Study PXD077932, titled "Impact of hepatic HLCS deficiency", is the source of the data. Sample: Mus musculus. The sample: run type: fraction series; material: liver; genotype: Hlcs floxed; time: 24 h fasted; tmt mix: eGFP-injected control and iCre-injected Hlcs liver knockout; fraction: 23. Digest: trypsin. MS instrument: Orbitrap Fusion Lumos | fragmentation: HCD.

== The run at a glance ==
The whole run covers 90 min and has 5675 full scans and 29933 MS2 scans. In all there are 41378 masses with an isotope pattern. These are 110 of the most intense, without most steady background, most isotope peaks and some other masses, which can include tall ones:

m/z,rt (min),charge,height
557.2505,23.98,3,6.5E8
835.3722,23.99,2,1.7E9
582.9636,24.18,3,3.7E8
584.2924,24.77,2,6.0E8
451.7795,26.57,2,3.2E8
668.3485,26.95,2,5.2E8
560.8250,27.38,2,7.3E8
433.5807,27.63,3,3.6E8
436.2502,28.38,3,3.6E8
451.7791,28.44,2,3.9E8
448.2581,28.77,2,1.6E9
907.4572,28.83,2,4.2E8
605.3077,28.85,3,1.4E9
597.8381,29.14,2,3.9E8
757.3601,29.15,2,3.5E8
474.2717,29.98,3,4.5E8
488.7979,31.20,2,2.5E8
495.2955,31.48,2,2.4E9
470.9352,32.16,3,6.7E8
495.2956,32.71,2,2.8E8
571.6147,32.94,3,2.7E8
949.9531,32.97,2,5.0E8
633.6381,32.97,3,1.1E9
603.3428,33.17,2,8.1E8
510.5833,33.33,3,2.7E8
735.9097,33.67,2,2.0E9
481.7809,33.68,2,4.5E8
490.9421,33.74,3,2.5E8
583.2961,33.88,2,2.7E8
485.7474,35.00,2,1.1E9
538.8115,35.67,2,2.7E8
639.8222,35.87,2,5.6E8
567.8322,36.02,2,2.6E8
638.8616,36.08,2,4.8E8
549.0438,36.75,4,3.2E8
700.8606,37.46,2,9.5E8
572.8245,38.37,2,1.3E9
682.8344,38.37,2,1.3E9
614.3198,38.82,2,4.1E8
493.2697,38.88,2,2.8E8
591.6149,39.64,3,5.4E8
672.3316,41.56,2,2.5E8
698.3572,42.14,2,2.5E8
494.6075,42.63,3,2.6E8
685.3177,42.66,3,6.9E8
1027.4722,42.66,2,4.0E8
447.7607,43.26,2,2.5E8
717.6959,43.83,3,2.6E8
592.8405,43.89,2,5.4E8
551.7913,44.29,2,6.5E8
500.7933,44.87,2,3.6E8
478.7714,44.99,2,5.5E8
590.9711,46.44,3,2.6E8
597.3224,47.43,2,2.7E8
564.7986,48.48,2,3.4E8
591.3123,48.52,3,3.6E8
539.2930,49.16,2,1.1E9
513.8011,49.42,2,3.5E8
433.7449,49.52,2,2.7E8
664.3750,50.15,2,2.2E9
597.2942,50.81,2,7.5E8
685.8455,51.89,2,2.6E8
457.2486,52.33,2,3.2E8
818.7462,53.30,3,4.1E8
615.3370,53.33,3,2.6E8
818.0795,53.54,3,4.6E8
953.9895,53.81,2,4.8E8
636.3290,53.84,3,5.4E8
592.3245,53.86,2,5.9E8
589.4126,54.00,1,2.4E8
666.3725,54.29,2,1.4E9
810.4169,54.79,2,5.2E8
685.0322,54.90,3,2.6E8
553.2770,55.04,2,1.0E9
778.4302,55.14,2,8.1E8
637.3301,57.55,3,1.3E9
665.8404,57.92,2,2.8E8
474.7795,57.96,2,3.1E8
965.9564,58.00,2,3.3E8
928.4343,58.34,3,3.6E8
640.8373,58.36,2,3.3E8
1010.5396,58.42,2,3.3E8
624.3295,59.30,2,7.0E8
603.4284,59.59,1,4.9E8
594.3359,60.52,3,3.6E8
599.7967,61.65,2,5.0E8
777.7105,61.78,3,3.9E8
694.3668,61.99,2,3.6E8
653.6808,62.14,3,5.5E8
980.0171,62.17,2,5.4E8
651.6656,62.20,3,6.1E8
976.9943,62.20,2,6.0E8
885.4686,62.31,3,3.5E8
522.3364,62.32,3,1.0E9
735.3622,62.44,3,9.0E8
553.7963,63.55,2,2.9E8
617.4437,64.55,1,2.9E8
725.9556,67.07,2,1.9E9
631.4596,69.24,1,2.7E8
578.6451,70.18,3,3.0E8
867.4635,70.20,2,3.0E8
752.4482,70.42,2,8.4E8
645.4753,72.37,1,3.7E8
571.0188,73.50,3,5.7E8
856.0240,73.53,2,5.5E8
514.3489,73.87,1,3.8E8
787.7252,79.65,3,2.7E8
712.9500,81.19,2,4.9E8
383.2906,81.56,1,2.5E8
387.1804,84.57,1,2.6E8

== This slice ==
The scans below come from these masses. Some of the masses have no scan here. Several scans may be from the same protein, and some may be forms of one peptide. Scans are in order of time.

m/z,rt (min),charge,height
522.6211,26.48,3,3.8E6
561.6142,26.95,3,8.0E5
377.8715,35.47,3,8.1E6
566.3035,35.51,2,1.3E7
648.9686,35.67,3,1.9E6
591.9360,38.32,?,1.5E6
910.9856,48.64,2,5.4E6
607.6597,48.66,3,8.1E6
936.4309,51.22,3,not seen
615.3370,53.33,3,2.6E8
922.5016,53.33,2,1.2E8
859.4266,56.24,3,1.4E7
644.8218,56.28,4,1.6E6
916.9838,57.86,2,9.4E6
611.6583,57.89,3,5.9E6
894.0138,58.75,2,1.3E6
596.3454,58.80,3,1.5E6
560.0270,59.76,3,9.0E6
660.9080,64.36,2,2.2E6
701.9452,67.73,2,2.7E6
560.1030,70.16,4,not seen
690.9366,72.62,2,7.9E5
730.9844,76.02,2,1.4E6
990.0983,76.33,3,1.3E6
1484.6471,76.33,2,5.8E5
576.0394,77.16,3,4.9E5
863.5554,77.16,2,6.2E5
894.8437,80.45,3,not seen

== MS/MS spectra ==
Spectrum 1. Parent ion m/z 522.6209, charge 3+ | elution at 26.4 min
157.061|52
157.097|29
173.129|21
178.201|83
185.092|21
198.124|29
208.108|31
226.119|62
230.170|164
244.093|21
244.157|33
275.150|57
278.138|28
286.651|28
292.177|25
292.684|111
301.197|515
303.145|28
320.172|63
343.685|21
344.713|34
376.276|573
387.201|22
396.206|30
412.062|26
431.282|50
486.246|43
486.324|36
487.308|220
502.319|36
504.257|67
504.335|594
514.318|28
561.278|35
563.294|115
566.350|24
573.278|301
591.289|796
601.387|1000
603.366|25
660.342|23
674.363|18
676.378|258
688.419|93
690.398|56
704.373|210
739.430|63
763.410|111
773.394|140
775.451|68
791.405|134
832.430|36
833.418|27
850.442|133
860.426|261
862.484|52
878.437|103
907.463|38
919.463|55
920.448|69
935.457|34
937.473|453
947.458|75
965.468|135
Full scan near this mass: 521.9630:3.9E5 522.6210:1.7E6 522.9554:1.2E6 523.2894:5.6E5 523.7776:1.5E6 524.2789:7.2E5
Leading candidate: RYPSSISSSPQK(tmt)
Confidence: firm, 99%
Runners-up: none
Protein: Ubiquitin-associated protein 2-like (Ubap2l, Q80X50)
Matched peaks:
  376.28 y1
  504.34 y2
  601.39 y3
  301.20 y3++
  688.42 y4
  344.71 y4++
  775.45 y5
  862.48 y6
  320.17 b2
  504.26 b4
  591.29 b5
  704.37 b6
  791.41 b7
  396.21 b7++
  878.44 b8
  965.47 b9
  486.32 y2-H2O
  487.31 y2-NH3
  244.16 y2-NH3++
  292.68 y3-NH3++
  303.15 b2-NH3
  486.25 b4-H2O
  573.28 b5-H2O
  343.69 b6-H2O++
  773.39 b7-H2O
  387.20 b7-H2O++
  860.43 b8-H2O
  947.46 b9-H2O
  292.18 a2
  563.29 a5
  676.38 a6
  763.41 a7
  850.44 a8
  937.47 a9
  157.10 PS-CO internal
  185.09 PS internal
  198.12 PQ-CO internal
  226.12 PQ internal
  230.17 intact tag

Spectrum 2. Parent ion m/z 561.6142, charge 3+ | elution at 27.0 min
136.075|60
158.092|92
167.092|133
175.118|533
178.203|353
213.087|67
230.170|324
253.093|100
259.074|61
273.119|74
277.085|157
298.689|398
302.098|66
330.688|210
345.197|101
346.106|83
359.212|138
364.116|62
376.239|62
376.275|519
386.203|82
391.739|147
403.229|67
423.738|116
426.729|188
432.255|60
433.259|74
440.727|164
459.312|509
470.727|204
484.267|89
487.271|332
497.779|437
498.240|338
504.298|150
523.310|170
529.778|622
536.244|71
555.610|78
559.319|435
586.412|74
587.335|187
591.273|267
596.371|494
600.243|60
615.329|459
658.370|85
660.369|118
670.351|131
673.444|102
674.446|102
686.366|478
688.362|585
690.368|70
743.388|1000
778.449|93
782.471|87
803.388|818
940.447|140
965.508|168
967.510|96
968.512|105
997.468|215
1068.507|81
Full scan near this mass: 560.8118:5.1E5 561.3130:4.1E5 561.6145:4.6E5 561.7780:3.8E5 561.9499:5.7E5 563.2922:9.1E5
Leading candidate: (tmt)-EQQAGHDEGVLDR
Confidence: firm, 99%
Runners-up: none
Protein: Bone morphogenetic protein receptor type-2 (Bmpr2, O35607)
Matched peaks:
  175.12 y1
  403.23 y3
  559.32 y5
  688.36 y6
  803.39 y7
  940.45 y8
  470.73 y8++
  997.47 y9
  1068.51 y10
  359.21 b1
  487.27 b2
  615.33 b3
  686.37 b4
  743.39 b5
  440.73 b6++
  498.24 b7++
  591.27 b9++
  158.09 y1-NH3
  273.12 y2-NH3
  386.20 y3-NH3
  670.35 y6-H2O
  587.34 a3
  658.37 a4
  555.61 precursor-H2O+++
  253.09 HD internal
  302.10 DEG internal
  230.17 intact tag

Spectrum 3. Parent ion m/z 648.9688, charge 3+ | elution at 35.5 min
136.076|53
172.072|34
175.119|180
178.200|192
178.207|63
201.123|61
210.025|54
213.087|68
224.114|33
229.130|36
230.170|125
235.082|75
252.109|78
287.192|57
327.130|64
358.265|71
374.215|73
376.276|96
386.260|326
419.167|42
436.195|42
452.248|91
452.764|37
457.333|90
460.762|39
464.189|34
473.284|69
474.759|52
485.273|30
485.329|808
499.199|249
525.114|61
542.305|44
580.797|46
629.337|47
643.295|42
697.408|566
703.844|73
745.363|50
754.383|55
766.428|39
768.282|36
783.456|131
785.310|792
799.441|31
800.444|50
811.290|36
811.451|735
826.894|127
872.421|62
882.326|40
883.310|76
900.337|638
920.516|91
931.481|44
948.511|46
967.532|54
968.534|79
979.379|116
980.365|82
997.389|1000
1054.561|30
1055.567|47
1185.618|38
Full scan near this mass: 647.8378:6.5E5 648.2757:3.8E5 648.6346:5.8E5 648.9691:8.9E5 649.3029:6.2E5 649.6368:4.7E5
Leading candidate: unassigned

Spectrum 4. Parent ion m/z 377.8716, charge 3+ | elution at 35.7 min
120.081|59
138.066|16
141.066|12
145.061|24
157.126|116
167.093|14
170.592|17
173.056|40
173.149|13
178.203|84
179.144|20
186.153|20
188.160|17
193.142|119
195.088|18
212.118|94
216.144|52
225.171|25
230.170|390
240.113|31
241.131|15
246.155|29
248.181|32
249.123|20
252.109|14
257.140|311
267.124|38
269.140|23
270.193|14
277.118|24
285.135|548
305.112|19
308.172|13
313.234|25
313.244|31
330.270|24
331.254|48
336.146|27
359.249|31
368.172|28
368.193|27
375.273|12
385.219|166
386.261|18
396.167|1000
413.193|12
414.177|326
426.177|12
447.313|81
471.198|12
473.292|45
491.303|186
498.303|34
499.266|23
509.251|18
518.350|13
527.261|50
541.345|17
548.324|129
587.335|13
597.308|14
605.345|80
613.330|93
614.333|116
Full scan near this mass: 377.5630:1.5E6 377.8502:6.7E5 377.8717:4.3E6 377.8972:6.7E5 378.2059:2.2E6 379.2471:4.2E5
Leading candidate: HFELGGDK(tmt)
Confidence: firm, 98%
Runners-up: none
Protein: Large ribosomal subunit protein eL42 (Rpl36a, P83882)
Matched peaks:
  491.30 y2
  246.16 y2++
  548.32 y3
  605.35 y4
  285.14 b2
  414.18 b3
  527.26 b4
  359.25 y1-NH3
  473.29 y2-H2O
  587.34 y4-H2O
  267.12 b2-H2O
  396.17 b3-H2O
  509.25 b4-H2O
  257.14 a2
  499.27 a4
  145.06 GD-CO internal
  173.06 GD internal
  249.12 FE-CO internal
  277.12 FE internal
  120.08 Imm-F
  230.17 intact tag

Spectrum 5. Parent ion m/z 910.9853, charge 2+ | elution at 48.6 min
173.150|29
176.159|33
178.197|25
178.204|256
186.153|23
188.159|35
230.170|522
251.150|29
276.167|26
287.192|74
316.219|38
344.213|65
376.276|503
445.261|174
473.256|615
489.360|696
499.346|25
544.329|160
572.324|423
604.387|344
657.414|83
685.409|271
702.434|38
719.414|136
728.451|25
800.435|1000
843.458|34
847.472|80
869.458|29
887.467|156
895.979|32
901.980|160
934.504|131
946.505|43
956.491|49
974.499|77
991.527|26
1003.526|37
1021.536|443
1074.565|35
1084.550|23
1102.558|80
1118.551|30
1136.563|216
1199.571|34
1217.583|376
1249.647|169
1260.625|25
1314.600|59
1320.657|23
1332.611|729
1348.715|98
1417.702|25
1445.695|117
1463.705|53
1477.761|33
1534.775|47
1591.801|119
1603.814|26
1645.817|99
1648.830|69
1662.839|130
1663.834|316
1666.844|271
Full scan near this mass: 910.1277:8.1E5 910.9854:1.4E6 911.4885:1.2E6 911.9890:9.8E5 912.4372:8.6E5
Leading candidate: (tmt)-GGEVLDSSQDDIK(tmt)
Confidence: firm, 99%
Runners-up: none
Protein: ATP-dependent clpX-like chaperone, mitochondrial (Clpx, Q9JHS4)
Matched peaks:
  376.28 y1
  489.36 y2
  604.39 y3
  719.41 y4
  847.47 y5
  934.50 y6
  1021.54 y7
  1136.56 y8
  1249.65 y9
  1348.72 y10
  1477.76 y11
  1534.78 y12
  287.19 b1
  344.21 b2
  473.26 b3
  572.32 b4
  685.41 b5
  800.44 b6
  887.47 b7
  974.50 b8
  1102.56 b9
  1217.58 b10
  1332.61 b11
  1445.70 b12
  1003.53 y7-H2O
  1118.55 y8-H2O
  869.46 b7-H2O
  956.49 b8-H2O
  1084.55 b9-H2O
  1199.57 b10-H2O
  1314.60 b11-H2O
  316.22 a2
  445.26 a3
  544.33 a4
  657.41 a5
  946.51 a8
  1074.57 a9
  1417.70 a12
  901.98 precursor-H2O++
  230.17 intact tag

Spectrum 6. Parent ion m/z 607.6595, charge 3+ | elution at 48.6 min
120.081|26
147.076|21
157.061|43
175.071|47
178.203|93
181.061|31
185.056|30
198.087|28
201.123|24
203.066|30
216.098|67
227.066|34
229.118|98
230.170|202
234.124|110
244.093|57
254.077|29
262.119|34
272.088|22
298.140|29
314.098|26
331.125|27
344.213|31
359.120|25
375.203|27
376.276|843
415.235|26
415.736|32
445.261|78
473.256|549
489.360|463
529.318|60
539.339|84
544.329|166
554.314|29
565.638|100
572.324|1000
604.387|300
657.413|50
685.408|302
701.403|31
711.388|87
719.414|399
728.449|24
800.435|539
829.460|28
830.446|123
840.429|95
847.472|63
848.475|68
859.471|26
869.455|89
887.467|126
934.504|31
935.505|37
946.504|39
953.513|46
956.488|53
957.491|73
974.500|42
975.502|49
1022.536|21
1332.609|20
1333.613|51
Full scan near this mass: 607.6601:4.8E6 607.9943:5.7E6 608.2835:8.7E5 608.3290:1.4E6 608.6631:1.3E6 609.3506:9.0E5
Same neutral mass as scan 5, at another charge and at about the same time. Shared peaks include scan 5's b8, b11, y1, y2, y3, y4, y5 and y6.
Leading candidate: (tmt)-GGEVLDSSQDDIK(tmt)
Confidence: firm, 99%
Runners-up: none
Protein: ATP-dependent clpX-like chaperone, mitochondrial (Clpx, Q9JHS4)
Matched peaks:
  376.28 y1
  489.36 y2
  604.39 y3
  719.41 y4
  847.47 y5
  934.50 y6
  344.21 b2
  473.26 b3
  572.32 b4
  685.41 b5
  800.44 b6
  887.47 b7
  974.50 b8
  1332.61 b11
  701.40 y4-H2O
  829.46 y5-H2O
  830.45 y5-NH3
  415.24 y5-H2O++
  554.31 b4-H2O
  869.46 b7-H2O
  956.49 b8-H2O
  445.26 a3
  544.33 a4
  657.41 a5
  859.47 a7
  946.50 a8
  147.08 SS-CO internal
  157.06 SS-H2O internal
  175.07 SS internal
  185.06 DS-H2O internal
  198.09 SQ-H2O internal
  201.12 EV-CO internal
  203.07 DS internal
  216.10 SQ internal
  229.12 EV internal
  244.09 QD internal
  331.13 SQD internal
  359.12 QDD internal
  230.17 intact tag
  848.48 y5 iso1
  975.50 b8 iso1

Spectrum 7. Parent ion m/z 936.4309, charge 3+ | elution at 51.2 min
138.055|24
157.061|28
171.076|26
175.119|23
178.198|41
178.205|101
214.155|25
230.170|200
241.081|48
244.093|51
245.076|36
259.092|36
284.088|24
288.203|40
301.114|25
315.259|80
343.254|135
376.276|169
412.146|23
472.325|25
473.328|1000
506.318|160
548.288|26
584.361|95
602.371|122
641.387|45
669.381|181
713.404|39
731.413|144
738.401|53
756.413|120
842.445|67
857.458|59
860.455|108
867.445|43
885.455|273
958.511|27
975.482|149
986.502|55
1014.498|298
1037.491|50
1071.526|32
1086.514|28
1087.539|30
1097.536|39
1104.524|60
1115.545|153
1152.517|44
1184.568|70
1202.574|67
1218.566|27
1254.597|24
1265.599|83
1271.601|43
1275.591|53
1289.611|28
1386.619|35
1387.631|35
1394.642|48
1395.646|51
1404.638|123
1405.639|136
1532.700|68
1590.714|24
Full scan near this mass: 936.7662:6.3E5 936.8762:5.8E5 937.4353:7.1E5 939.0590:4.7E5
Leading candidate: (tmt)-IYYSEETSSDQGNEDEEEPK(tmt)
Confidence: firm, 99%
Runners-up: none
Protein: 1-phosphatidylinositol 4,5-bisphosphate phosphodiesterase gamma-1 (Plcg1, Q62077)
Matched peaks:
  376.28 y1
  473.33 y2
  602.37 y3
  731.41 y4
  860.46 y5
  975.48 y6
  1104.52 y7
  1218.57 y8
  1275.59 y9
  343.25 b1
  506.32 b2
  669.38 b3
  756.41 b4
  885.46 b5
  1014.50 b6
  1115.55 b7
  1202.57 b8
  1289.61 b9
  1404.64 b10
  1532.70 b11
  584.36 y3-H2O
  713.40 y4-H2O
  842.45 y5-H2O
  1086.51 y7-H2O
  738.40 b4-H2O
  867.45 b5-H2O
  1097.54 b7-H2O
  1184.57 b8-H2O
  1271.60 b9-H2O
  1386.62 b10-H2O
  315.26 a1
  641.39 a3
  857.46 a5
  986.50 a6
  241.08 EE-H2O internal
  244.09 DQ internal
  245.08 ED internal
  259.09 EE internal
  301.11 DQG internal
  230.17 intact tag
  1387.63 b10-H2O iso1
  1405.64 b10 iso1

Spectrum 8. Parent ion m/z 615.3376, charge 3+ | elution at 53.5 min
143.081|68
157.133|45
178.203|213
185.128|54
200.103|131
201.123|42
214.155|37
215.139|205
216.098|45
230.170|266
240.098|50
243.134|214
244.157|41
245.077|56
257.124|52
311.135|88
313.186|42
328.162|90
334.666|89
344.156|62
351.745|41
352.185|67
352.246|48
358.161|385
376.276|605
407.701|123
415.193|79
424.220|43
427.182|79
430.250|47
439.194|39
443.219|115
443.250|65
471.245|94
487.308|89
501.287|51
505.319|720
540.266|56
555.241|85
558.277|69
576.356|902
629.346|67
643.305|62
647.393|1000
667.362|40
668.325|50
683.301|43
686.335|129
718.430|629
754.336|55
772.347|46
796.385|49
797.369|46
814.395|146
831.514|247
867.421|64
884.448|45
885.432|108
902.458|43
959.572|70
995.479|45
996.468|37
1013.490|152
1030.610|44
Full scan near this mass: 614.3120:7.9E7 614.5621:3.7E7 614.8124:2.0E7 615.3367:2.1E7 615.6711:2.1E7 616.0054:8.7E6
Leading candidate: IEDLSQQAQLAAAEK(tmt)
Confidence: firm, 99%
Runners-up: none
Protein: Nascent polypeptide-associated complex subunit alpha (Naca, Q60817)
Matched peaks:
  376.28 y1
  505.32 y2
  576.36 y3
  647.39 y4
  718.43 y5
  831.51 y6
  959.57 y7
  1030.61 y8
  243.13 b2
  358.16 b3
  471.25 b4
  558.28 b5
  686.34 b6
  814.40 b7
  885.43 b8
  1013.49 b9
  487.31 y2-H2O
  244.16 y2-H2O++
  540.27 b5-H2O
  668.33 b6-H2O
  796.39 b7-H2O
  797.37 b7-NH3
  867.42 b8-H2O
  995.48 b9-H2O
  996.47 b9-NH3
  215.14 a2
  443.25 a4
  143.08 AA internal
  157.13 LA-CO internal
  185.13 LA internal
  200.10 QA internal
  201.12 LS internal
  216.10 SQ internal
  245.08 ED internal
  257.12 QQ internal
  313.19 AQL internal
  328.16 QQA internal
  344.16 SQQ internal
  415.19 SQQA internal
  230.17 intact tag

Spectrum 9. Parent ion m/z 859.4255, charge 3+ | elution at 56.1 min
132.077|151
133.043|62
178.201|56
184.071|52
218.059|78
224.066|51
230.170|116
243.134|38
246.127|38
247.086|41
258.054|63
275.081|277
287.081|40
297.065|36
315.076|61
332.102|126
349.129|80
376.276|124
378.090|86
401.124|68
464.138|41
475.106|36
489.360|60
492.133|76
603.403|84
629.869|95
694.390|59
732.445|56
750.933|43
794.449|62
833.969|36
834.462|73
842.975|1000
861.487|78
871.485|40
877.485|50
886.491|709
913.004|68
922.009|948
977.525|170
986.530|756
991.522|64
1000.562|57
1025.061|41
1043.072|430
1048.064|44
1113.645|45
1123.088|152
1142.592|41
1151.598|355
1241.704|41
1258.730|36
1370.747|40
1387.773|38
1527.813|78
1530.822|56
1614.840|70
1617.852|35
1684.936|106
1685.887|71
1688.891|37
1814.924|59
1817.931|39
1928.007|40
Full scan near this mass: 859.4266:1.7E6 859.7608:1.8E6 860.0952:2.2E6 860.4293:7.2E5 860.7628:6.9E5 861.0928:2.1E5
Leading candidate: NC(cam)GC(cam)LEASPSLEQLREENLK(tmt)
Confidence: firm, 99%
Runners-up: none
Protein: Arginine--tRNA ligase, cytoplasmic (Rars1, Q9D0I9)
Matched peaks:
  376.28 y1
  489.36 y2
  603.40 y3
  732.45 y4
  861.49 y5
  1258.73 y8
  629.87 y8++
  1387.77 y9
  694.39 y9++
  750.93 y10++
  794.45 y11++
  1684.94 y12
  842.98 y12++
  886.49 y13++
  922.01 y14++
  986.53 y15++
  1043.07 y16++
  1123.09 y17++
  1151.60 y18++
  275.08 b2
  332.10 b3
  492.13 b4
  1000.56 y6-NH3
  1113.65 y7-NH3
  1241.70 y8-NH3
  1370.75 y9-NH3
  833.97 y12-H2O++
  834.46 y12-NH3++
  877.49 y13-H2O++
  913.00 y14-H2O++
  977.53 y15-H2O++
  1142.59 y18-H2O++
  258.05 b2-NH3
  315.08 b3-NH3
  475.11 b4-NH3
  247.09 a2
  464.14 a4
  218.06 C(cam)G internal
  243.13 LE internal
  378.09 C(cam)GC(cam) internal
  133.04 Imm-C(cam)
  230.17 intact tag

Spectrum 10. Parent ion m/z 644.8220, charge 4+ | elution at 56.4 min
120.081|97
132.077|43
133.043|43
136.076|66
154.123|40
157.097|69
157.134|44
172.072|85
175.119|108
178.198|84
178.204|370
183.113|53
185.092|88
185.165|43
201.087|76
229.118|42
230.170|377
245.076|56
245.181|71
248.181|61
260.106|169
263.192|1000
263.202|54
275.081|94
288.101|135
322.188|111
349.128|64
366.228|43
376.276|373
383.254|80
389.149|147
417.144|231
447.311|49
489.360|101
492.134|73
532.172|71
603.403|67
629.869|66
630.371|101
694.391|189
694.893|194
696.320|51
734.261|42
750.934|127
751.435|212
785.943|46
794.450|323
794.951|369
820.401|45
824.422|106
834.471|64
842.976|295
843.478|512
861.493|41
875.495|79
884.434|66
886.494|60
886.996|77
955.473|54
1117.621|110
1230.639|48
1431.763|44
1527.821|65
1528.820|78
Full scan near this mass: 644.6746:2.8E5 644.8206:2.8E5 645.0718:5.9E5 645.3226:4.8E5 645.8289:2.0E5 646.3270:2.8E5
Same neutral mass as scan 9, in a different charge state and at about the same time. The peaks in common include that scan's y3, y5, y8++, y9++, y10++, y11++, y12++ and y13++.
Leading candidate: NC(cam)GC(cam)LEASPSLEQLREENLK(tmt)
Confidence: firm, 99%
Runners-up: none
Protein: Arginine--tRNA ligase, cytoplasmic (Rars1, Q9D0I9)
Matched peaks:
  376.28 y1
  489.36 y2
  245.18 y2++
  603.40 y3
  861.49 y5
  629.87 y8++
  694.39 y9++
  750.93 y10++
  794.45 y11++
  842.98 y12++
  886.49 y13++
  275.08 b2
  492.13 b4
  734.26 b6
  843.48 y5-H2O
  785.94 y11-NH3++
  133.04 Imm-C(cam)
  230.17 intact tag
  630.37 y8++ iso1
  694.89 y9++ iso1
  751.44 y10++ iso1
  794.95 y11++ iso1
  887.00 y13++ iso1

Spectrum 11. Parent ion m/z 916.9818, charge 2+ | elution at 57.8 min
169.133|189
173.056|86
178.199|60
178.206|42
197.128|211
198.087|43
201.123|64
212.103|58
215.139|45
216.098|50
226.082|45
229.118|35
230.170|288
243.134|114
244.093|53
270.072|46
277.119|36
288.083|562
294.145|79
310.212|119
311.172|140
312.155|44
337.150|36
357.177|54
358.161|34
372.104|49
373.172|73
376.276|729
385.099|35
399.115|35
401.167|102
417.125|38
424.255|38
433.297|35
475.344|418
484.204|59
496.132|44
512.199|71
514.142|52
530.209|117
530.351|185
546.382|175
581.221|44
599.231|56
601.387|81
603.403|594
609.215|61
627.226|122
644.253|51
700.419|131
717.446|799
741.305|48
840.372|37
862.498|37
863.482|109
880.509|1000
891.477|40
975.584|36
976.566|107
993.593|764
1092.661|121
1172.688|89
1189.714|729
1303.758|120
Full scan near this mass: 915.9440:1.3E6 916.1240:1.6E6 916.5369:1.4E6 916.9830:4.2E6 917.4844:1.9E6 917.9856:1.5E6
Leading candidate: DGDLENPVLYNGAVK(tmt)
Confidence: firm, 99%
Runners-up: none
Protein: Endoplasmic reticulum resident protein 29 (Erp29, P57759)
Matched peaks:
  376.28 y1
  475.34 y2
  546.38 y3
  603.40 y4
  717.45 y5
  880.51 y6
  993.59 y7
  1092.66 y8
  1189.71 y9
  1303.76 y10
  173.06 b2
  288.08 b3
  401.17 b4
  530.21 b5
  644.25 b6
  741.31 b7
  840.37 b8
  700.42 y5-NH3
  863.48 y6-NH3
  976.57 y7-NH3
  1172.69 y9-NH3
  270.07 b3-H2O
  512.20 b5-H2O
  627.23 b6-NH3
  373.17 a4
  169.13 PV-CO internal
  197.13 PV internal
  201.12 DL-CO internal
  212.10 NP internal
  215.14 LE-CO internal
  216.10 EN-CO internal
  226.08 EN-H2O internal
  229.12 DL internal
  243.13 LE internal
  244.09 EN internal
  310.21 PVL internal
  311.17 NPV internal
  357.18 LEN internal
  358.16 DLE internal
  424.26 NPVL internal
  230.17 intact tag

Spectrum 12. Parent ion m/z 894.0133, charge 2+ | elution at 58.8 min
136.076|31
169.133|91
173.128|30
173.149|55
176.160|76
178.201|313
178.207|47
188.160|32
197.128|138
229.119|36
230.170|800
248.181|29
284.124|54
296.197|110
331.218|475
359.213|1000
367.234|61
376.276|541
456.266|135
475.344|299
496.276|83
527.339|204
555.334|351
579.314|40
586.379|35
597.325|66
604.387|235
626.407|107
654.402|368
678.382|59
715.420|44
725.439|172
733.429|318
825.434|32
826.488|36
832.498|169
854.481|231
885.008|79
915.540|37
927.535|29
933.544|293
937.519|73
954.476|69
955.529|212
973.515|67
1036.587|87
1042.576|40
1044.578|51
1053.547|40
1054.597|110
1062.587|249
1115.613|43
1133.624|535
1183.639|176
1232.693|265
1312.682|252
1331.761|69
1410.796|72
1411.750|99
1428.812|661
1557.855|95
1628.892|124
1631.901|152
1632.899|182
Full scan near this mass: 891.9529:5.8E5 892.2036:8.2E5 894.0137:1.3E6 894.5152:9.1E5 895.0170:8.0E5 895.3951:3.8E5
Leading candidate: (tmt)-EPVVAETVEEVK(tmt)
Confidence: firm, 99%
Runners-up: none
Protein: Large ribosomal subunit protein mL50 (Mrpl50, Q8VDT9)
Matched peaks:
  376.28 y1
  475.34 y2
  604.39 y3
  733.43 y4
  832.50 y5
  933.54 y6
  1062.59 y7
  1133.62 y8
  1232.69 y9
  1331.76 y10
  1428.81 y11
  359.21 b1
  456.27 b2
  555.33 b3
  654.40 b4
  725.44 b5
  854.48 b6
  955.53 b7
  1054.60 b8
  1183.64 b9
  1312.68 b10
  1411.75 b11
  586.38 y3-H2O
  715.42 y4-H2O
  915.54 y6-H2O
  1044.58 y7-H2O
  1115.61 y8-H2O
  1410.80 y11-H2O
  937.52 b7-H2O
  1036.59 b8-H2O
  331.22 a1
  527.34 a3
  626.41 a4
  826.49 a6
  927.54 a7
  885.01 precursor-H2O++
  169.13 PV-CO internal
  197.13 PV internal
  229.12 VE internal
  296.20 PVV internal
  367.23 PVVA internal
  496.28 PVVAE internal
  597.33 PVVAET internal
  230.17 intact tag

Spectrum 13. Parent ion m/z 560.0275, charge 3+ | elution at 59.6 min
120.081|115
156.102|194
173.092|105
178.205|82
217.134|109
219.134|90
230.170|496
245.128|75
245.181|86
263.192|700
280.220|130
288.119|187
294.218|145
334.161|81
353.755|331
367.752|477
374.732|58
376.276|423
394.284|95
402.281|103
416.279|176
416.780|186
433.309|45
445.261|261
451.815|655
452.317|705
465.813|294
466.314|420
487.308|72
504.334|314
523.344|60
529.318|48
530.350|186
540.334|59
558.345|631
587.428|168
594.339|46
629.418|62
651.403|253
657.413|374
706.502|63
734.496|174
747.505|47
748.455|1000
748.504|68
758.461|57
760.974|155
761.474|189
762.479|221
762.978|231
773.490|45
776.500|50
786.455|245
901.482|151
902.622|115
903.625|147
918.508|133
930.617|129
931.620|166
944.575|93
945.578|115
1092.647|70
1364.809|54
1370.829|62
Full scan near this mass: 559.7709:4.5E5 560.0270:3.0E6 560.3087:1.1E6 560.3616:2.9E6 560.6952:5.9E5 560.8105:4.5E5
Leading candidate: (tmt)-K(tmt)FPVPFQK(tmt)
Confidence: firm, 99%
Runners-up: none
Protein: UDP-glucuronosyltransferase 1A1 (Ugt1a1, Q63886)
Matched peaks:
  376.28 y1
  504.33 y2
  651.40 y3
  748.46 y4
  374.73 y4++
  944.58 y6
  587.43 b1
  294.22 b1++
  734.50 b2
  367.75 b2++
  416.28 b3++
  930.62 b4
  465.81 b4++
  487.31 y2-NH3
  706.50 a2
  902.62 a4
  120.08 Imm-F
  230.17 intact tag
  416.78 b3++ iso1

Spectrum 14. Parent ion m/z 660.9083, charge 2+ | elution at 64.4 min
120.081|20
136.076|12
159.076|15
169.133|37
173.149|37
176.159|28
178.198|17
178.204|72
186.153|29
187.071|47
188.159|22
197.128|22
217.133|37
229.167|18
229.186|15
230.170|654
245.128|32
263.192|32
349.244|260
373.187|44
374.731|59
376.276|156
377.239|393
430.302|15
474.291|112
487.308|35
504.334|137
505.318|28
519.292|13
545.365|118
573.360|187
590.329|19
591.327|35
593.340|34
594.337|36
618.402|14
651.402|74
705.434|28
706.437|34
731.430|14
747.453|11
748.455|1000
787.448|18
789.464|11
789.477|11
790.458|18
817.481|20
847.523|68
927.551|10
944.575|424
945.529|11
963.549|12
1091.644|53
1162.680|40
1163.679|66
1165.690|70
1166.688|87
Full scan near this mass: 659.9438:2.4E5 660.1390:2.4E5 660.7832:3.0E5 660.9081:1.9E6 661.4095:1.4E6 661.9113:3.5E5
Against scan 13, this peptide measures about 357.26 Da lighter. Recurring here: that scan's y1, y2, y3, y4, y4++ and y6. Moved by the same mass: that scan's b2 to 377.24 (b1 here), b4 to 573.36 (b3 here).
Leading candidate: (tmt)-FPVPFQK(tmt)
Confidence: firm, 99%
Runners-up: none
Protein: UDP-glucuronosyltransferase 1A1 (Ugt1a1, Q63886)
Matched peaks:
  376.28 y1
  504.33 y2
  651.40 y3
  748.46 y4
  374.73 y4++
  847.52 y5
  944.58 y6
  377.24 b1
  474.29 b2
  573.36 b3
  817.48 b5
  487.31 y2-NH3
  731.43 y4-NH3
  927.55 y6-NH3
  349.24 a1
  545.37 a3
  169.13 PV-CO internal
  197.13 PV internal
  217.13 PF-CO internal
  245.13 PF internal
  373.19 PFQ internal
  120.08 Imm-F
  230.17 intact tag

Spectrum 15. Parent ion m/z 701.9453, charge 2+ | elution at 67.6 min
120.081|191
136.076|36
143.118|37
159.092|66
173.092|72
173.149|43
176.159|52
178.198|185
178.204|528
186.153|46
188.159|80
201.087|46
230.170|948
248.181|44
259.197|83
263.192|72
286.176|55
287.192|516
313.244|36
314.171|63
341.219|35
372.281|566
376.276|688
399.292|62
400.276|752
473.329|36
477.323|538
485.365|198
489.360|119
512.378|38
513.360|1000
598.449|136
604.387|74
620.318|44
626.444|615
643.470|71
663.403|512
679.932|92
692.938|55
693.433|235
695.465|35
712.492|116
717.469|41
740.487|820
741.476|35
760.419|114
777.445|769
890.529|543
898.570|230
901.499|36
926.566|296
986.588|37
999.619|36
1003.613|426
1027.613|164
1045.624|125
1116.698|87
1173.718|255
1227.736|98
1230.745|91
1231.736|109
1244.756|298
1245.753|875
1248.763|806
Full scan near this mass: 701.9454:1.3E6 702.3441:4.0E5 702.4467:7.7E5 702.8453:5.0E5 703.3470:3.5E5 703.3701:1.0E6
Leading candidate: (tmt)-GILLNWTK(tmt)
Confidence: firm, 99%
Runners-up: none
Protein: Hexokinase-4 (Gck, P52792) (or a close relative)
Matched peaks:
  376.28 y1
  477.32 y2
  663.40 y3
  777.45 y4
  890.53 y5
  1003.61 y6
  1116.70 y7
  287.19 b1
  400.28 b2
  513.36 b3
  626.44 b4
  740.49 b5
  926.57 b6
  1027.61 b7
  760.42 y4-NH3
  986.59 y6-NH3
  259.20 a1
  372.28 a2
  485.37 a3
  598.45 a4
  712.49 a5
  898.57 a6
  999.62 a7
  692.94 precursor-H2O++
  693.43 precursor-NH3++
  341.22 LLN internal
  159.09 Imm-W
  230.17 intact tag

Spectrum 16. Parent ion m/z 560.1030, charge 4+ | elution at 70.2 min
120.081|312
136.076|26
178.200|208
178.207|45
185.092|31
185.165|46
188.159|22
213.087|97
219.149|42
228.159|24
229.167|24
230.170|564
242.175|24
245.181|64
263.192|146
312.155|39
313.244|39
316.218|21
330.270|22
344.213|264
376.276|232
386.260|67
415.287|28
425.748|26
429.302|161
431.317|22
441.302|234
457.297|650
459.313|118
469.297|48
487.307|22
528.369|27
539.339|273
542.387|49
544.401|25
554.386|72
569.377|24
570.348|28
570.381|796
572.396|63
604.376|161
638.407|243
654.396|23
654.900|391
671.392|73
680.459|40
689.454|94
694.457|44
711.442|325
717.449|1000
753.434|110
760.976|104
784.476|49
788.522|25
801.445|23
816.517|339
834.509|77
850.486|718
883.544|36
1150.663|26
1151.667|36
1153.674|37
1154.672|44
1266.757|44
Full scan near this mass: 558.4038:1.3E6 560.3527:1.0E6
Leading candidate: (tmt)-NILFVITK(tmt)PDVYK(tmt)
Confidence: firm, 99%
Runners-up: none
Protein: Nascent polypeptide-associated complex subunit alpha (Naca, Q60817)
Matched peaks:
  376.28 y1
  539.34 y2
  638.41 y3
  753.43 y4
  850.49 y5
  425.75 y5++
  604.38 y6++
  654.90 y7++
  711.44 y8++
  760.98 y9++
  834.51 y10++
  344.21 b1
  457.30 b2
  570.38 b3
  717.45 b4
  816.52 b5
  694.46 b8++
  316.22 a1
  429.30 a2
  542.39 a3
  689.45 a4
  788.52 a5
  185.09 PD-CO internal
  213.09 PD internal
  312.16 PDV internal
  431.32 TK(tmt)-CO internal
  441.30 TK(tmt)-H2O internal
  459.31 TK(tmt) internal
  554.39 ITK(tmt)-H2O internal
  570.35 K(tmt)PD internal
  572.40 ITK(tmt) internal
  671.39 TK(tmt)PD internal
  120.08 Imm-F
  136.08 Imm-Y
  230.17 intact tag

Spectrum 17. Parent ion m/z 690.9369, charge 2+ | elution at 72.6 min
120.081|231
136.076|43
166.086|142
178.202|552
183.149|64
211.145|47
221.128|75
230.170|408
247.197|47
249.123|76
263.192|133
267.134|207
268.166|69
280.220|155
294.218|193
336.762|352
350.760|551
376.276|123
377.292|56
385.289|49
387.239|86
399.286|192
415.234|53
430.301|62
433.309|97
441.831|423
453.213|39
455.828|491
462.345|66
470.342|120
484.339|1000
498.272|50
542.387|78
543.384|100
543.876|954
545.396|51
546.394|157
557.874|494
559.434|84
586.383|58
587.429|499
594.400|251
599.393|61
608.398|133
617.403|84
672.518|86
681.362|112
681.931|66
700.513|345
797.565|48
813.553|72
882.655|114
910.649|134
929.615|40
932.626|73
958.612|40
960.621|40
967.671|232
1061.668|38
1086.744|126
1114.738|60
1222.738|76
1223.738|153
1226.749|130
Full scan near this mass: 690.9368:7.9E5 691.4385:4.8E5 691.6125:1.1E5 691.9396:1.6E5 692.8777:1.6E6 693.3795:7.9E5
Leading candidate: (tmt)-K(tmt)LPLGFTF
Confidence: firm, 99%
Runners-up: none
Protein: Hexokinase-4 (Gck, P52792) (or a close relative)
Matched peaks:
  166.09 y1
  267.13 y2
  681.36 y6
  587.43 b1
  700.51 b2
  797.57 b3
  910.65 b4
  455.83 b4++
  967.67 b5
  484.34 b5++
  1114.74 b6
  557.87 b6++
  608.40 b7++
  249.12 y2-H2O
  453.21 y4-H2O
  599.39 b7-H2O++
  559.43 a1
  672.52 a2
  882.66 a4
  1086.74 a6
  681.93 precursor-H2O++
  183.15 LP-CO internal
  211.15 LP internal
  268.17 PLG internal
  415.23 PLGF internal
  120.08 Imm-F
  230.17 intact tag

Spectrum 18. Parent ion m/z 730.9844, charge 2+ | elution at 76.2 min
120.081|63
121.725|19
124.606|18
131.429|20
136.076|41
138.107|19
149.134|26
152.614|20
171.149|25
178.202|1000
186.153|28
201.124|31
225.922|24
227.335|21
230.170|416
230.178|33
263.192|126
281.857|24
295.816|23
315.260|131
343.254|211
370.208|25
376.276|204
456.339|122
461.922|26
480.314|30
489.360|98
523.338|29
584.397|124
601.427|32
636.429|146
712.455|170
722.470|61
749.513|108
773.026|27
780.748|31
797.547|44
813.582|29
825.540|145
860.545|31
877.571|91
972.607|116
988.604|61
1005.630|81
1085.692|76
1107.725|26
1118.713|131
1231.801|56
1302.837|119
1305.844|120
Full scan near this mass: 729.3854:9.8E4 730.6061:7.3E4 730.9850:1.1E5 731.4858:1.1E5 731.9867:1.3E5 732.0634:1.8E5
Leading candidate: (tmt)-LLQQLFLK(tmt)
Confidence: firm, 99%
Runners-up: none
Protein: BRCA2 and CDKN1A-interacting protein (Bccip, Q9CWI3)
Matched peaks:
  376.28 y1
  489.36 y2
  636.43 y3
  749.51 y4
  877.57 y5
  1005.63 y6
  1118.71 y7
  343.25 b1
  456.34 b2
  584.40 b3
  712.46 b4
  825.54 b5
  972.61 b6
  1085.69 b7
  860.55 y5-NH3
  988.60 y6-NH3
  315.26 a1
  797.55 a5
  722.47 precursor-NH3++
  370.21 LQQ internal
  120.08 Imm-F
  230.17 intact tag

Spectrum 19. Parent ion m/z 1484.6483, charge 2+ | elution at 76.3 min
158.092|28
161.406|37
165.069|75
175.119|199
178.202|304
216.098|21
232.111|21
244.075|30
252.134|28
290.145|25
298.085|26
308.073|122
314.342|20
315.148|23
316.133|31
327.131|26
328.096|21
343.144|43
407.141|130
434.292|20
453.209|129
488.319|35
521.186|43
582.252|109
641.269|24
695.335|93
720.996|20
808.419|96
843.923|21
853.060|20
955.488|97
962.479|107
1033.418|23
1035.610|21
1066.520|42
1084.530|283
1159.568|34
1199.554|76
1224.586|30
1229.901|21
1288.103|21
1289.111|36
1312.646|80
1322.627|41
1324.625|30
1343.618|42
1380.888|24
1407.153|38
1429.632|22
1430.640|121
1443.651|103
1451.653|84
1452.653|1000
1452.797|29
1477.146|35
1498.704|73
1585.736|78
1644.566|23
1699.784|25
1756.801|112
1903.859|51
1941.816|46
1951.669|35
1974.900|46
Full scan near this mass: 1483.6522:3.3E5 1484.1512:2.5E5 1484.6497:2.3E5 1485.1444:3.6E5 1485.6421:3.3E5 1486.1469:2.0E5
Leading candidate: M(ox)C(cam)VNTEWGAFGNSGELDEFLLEYDR
Confidence: firm, 99%
Runners-up: none
Protein: Hexokinase-4 (Gck, P52792)
Matched peaks:
  175.12 y1
  290.15 y2
  453.21 y3
  582.25 y4
  695.34 y5
  808.42 y6
  955.49 y7
  1084.53 y8
  1199.55 y9
  1312.65 y10
  1498.70 y12
  1585.74 y13
  1699.78 y14
  1756.80 y15
  1903.86 y16
  1974.90 y17
  308.07 b2
  407.14 b3
  521.19 b4
  158.09 y1-NH3
  1066.52 y8-H2O
  244.08 b2-CH4SO
  343.14 b3-CH4SO
  216.10 NT internal

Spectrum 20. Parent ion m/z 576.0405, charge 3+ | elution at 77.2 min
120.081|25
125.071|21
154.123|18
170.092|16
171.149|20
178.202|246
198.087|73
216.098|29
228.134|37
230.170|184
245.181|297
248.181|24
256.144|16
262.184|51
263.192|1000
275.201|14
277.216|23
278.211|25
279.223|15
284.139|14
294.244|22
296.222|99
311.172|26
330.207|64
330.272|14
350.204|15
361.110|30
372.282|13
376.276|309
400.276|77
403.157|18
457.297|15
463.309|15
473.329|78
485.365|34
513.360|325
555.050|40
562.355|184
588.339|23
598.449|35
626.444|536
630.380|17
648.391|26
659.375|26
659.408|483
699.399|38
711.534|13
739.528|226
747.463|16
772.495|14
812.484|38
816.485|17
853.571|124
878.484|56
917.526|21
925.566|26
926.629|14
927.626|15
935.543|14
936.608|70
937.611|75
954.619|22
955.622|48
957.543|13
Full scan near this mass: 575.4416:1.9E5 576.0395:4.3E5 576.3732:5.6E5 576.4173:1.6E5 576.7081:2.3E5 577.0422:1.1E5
Leading candidate: (tmt)-GLLIINTLPWK(tmt)
Confidence: firm, 99%
Runners-up: none
Protein: Alpha-mannosidase 2C1 (Man2c1, Q91W89)
Matched peaks:
  376.28 y1
  562.36 y2
  659.41 y3
  330.21 y3++
  772.50 y4
  400.28 b2
  513.36 b3
  626.44 b4
  739.53 b5
  853.57 b6
  954.62 b7
  936.61 b7-H2O
  372.28 a2
  485.37 a3
  598.45 a4
  711.53 a5
  926.63 a7
  198.09 NT-H2O internal
  216.10 NT internal
  228.13 IN internal
  256.14 PW-CO internal
  284.14 PW internal
  230.17 intact tag
  927.63 a7 iso1
  937.61 b7-H2O iso1
Likely also present: (tmt)-AGVMALANLLQIQR (3+, m/z 576.35): b3 457.30, b4 588.34, b5 659.38, b8 957.54

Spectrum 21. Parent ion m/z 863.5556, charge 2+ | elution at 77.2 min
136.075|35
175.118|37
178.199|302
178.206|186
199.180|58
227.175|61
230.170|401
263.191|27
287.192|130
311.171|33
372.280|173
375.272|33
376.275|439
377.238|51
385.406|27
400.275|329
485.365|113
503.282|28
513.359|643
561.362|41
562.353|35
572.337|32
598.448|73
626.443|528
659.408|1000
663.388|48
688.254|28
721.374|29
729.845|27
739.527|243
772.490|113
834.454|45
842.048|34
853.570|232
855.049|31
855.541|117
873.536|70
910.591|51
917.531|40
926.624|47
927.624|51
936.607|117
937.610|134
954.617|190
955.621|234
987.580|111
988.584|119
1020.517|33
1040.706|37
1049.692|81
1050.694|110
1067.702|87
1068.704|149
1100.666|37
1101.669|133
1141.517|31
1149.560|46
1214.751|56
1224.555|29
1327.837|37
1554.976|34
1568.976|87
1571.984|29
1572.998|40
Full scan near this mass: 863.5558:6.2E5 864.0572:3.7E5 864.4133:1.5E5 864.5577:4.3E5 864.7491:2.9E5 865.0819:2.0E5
Same neutral mass as scan 20, in a different charge state and at about the same time. The peaks in common include that scan's b4, b5, b6, b7, y1, y2, y3 and y4.
Leading candidate: (tmt)-GLLIINTLPWK(tmt)
Confidence: firm, 99%
Runners-up: none
Protein: Alpha-mannosidase 2C1 (Man2c1, Q91W89)
Matched peaks:
  376.28 y1
  562.35 y2
  659.41 y3
  772.49 y4
  873.54 y5
  987.58 y6
  1100.67 y7
  287.19 b1
  400.28 b2
  513.36 b3
  626.44 b4
  739.53 b5
  853.57 b6
  954.62 b7
  1067.70 b8
  936.61 b7-H2O
  1049.69 b8-H2O
  372.28 a2
  485.37 a3
  598.45 a4
  926.62 a7
  855.05 precursor-NH3++
  199.18 LL-CO internal
  227.18 LL internal
  230.17 intact tag
  927.62 a7 iso1
  937.61 b7-H2O iso1
  988.58 y6 iso1
Likely also present: (tmt)-NEFTLGEEC(cam)ELETM(ox)TGEK(tmt) (3+, m/z 864.41): y4 663.39, b4 721.37, b5 834.45, b7 1020.52, b8 1149.56

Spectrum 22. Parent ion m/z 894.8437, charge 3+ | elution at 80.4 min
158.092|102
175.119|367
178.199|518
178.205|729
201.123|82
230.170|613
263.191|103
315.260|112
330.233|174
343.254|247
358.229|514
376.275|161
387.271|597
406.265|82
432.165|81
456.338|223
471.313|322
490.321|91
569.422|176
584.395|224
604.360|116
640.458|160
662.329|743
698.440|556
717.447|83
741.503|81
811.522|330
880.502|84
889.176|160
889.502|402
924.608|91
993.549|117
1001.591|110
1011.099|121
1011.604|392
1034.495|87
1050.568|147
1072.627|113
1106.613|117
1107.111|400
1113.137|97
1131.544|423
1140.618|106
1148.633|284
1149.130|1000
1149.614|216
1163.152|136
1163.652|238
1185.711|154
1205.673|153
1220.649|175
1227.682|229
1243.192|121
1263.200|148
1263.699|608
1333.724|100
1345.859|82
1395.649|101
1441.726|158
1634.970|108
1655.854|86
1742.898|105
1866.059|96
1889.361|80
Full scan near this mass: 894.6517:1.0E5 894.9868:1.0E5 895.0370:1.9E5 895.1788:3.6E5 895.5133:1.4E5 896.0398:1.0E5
Leading candidate: (tmt)-QILNILSTLGLRPSVADC(cam)DIVR
Confidence: firm, 99%
Runners-up: none
Protein: Hexokinase-4 (Gck, P52792)
Matched peaks:
  175.12 y1
  387.27 y3
  662.33 y5
  1034.50 y9
  1131.54 y10
  1106.61 y20++
  1163.15 y21++
  358.23 b1
  471.31 b2
  584.40 b3
  698.44 b4
  811.52 b5
  924.61 b6
  1011.10 b17++
  1148.63 b19++
  158.09 y1-NH3
  330.23 a1
  889.18 precursor-NH3+++
  230.17 intact tag
  1163.65 y21++ iso1
Likely also present: (tmt)-LLLATMEALNGGK(tmt) (2+, m/z 895.04): y1 376.28, b2 456.34, y3 490.32, b3 569.42, y4 604.36, b4 640.46, y5 717.45, b5 741.50, b7 1001.59, b8 1072.63, y9 1149.61, b9 1185.71, y10 1220.65

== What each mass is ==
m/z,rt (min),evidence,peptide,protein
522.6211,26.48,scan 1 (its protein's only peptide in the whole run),RYPSSISSSPQK(tmt),Ubap2l (rests on one peptide)
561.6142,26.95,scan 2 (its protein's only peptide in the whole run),(tmt)-EQQAGHDEGVLDR,Bmpr2 (rests on one peptide)
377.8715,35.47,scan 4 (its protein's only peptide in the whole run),HFELGGDK(tmt),Rpl36a (rests on one peptide)
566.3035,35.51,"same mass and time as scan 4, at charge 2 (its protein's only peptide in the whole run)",HFELGGDK(tmt),Rpl36a (rests on one peptide)
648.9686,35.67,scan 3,unlabelled,-
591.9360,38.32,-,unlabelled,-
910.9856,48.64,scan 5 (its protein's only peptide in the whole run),(tmt)-GGEVLDSSQDDIK(tmt),Clpx (rests on one peptide)
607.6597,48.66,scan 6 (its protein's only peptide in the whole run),(tmt)-GGEVLDSSQDDIK(tmt),Clpx (rests on one peptide)
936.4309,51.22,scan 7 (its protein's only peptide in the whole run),(tmt)-IYYSEETSSDQGNEDEEEPK(tmt),Plcg1 (rests on one peptide)
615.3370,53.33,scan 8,IEDLSQQAQLAAAEK(tmt),Naca
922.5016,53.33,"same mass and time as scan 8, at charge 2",IEDLSQQAQLAAAEK(tmt),Naca
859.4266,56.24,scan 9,NC(cam)GC(cam)LEASPSLEQLREENLK(tmt),Rars1
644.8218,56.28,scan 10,NC(cam)GC(cam)LEASPSLEQLREENLK(tmt),Rars1
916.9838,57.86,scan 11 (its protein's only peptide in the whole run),DGDLENPVLYNGAVK(tmt),Erp29 (rests on one peptide)
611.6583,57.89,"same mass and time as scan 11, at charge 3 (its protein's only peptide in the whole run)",DGDLENPVLYNGAVK(tmt),Erp29 (rests on one peptide)
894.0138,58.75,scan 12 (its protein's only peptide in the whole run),(tmt)-EPVVAETVEEVK(tmt),Mrpl50 (rests on one peptide)
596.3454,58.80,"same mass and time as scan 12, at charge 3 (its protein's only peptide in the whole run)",(tmt)-EPVVAETVEEVK(tmt),Mrpl50 (rests on one peptide)
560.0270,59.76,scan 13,(tmt)-K(tmt)FPVPFQK(tmt),Ugt1a1
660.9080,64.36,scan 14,(tmt)-FPVPFQK(tmt),Ugt1a1
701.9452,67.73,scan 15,(tmt)-GILLNWTK(tmt),Gck (or a close relative)
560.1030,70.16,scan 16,(tmt)-NILFVITK(tmt)PDVYK(tmt),Naca
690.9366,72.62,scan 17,(tmt)-K(tmt)LPLGFTF,Gck (or a close relative)
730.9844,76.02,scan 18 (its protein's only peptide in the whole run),(tmt)-LLQQLFLK(tmt),Bccip (rests on one peptide)
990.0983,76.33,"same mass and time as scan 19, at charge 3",M(ox)C(cam)VNTEWGAFGNSGELDEFLLEYDR,Gck
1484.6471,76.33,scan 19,M(ox)C(cam)VNTEWGAFGNSGELDEFLLEYDR,Gck
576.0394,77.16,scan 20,(tmt)-GLLIINTLPWK(tmt),Man2c1
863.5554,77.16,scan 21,(tmt)-GLLIINTLPWK(tmt),Man2c1
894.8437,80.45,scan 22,(tmt)-QILNILSTLGLRPSVADC(cam)DIVR,Gck

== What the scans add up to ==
- Scans 8 and 16: 2 peptides of Nascent polypeptide-associated complex subunit alpha (Naca, Q60817). These scans cover residues 101-113 and 128-142 of its 215 residues.
- Scans 13 and 14: 2 peptides of UDP-glucuronosyltransferase 1A1 (Ugt1a1, Q63886). These scans cover residues 80-87 of its 535 residues.
- Scans 15, 17, 19 and 22: 4 peptides of Hexokinase-4 (Gck, P52792). These scans cover residues 143-150, 162-169, 251-275 and 347-368 of its 465 residues. 2 of the peptides could also come from a close relative.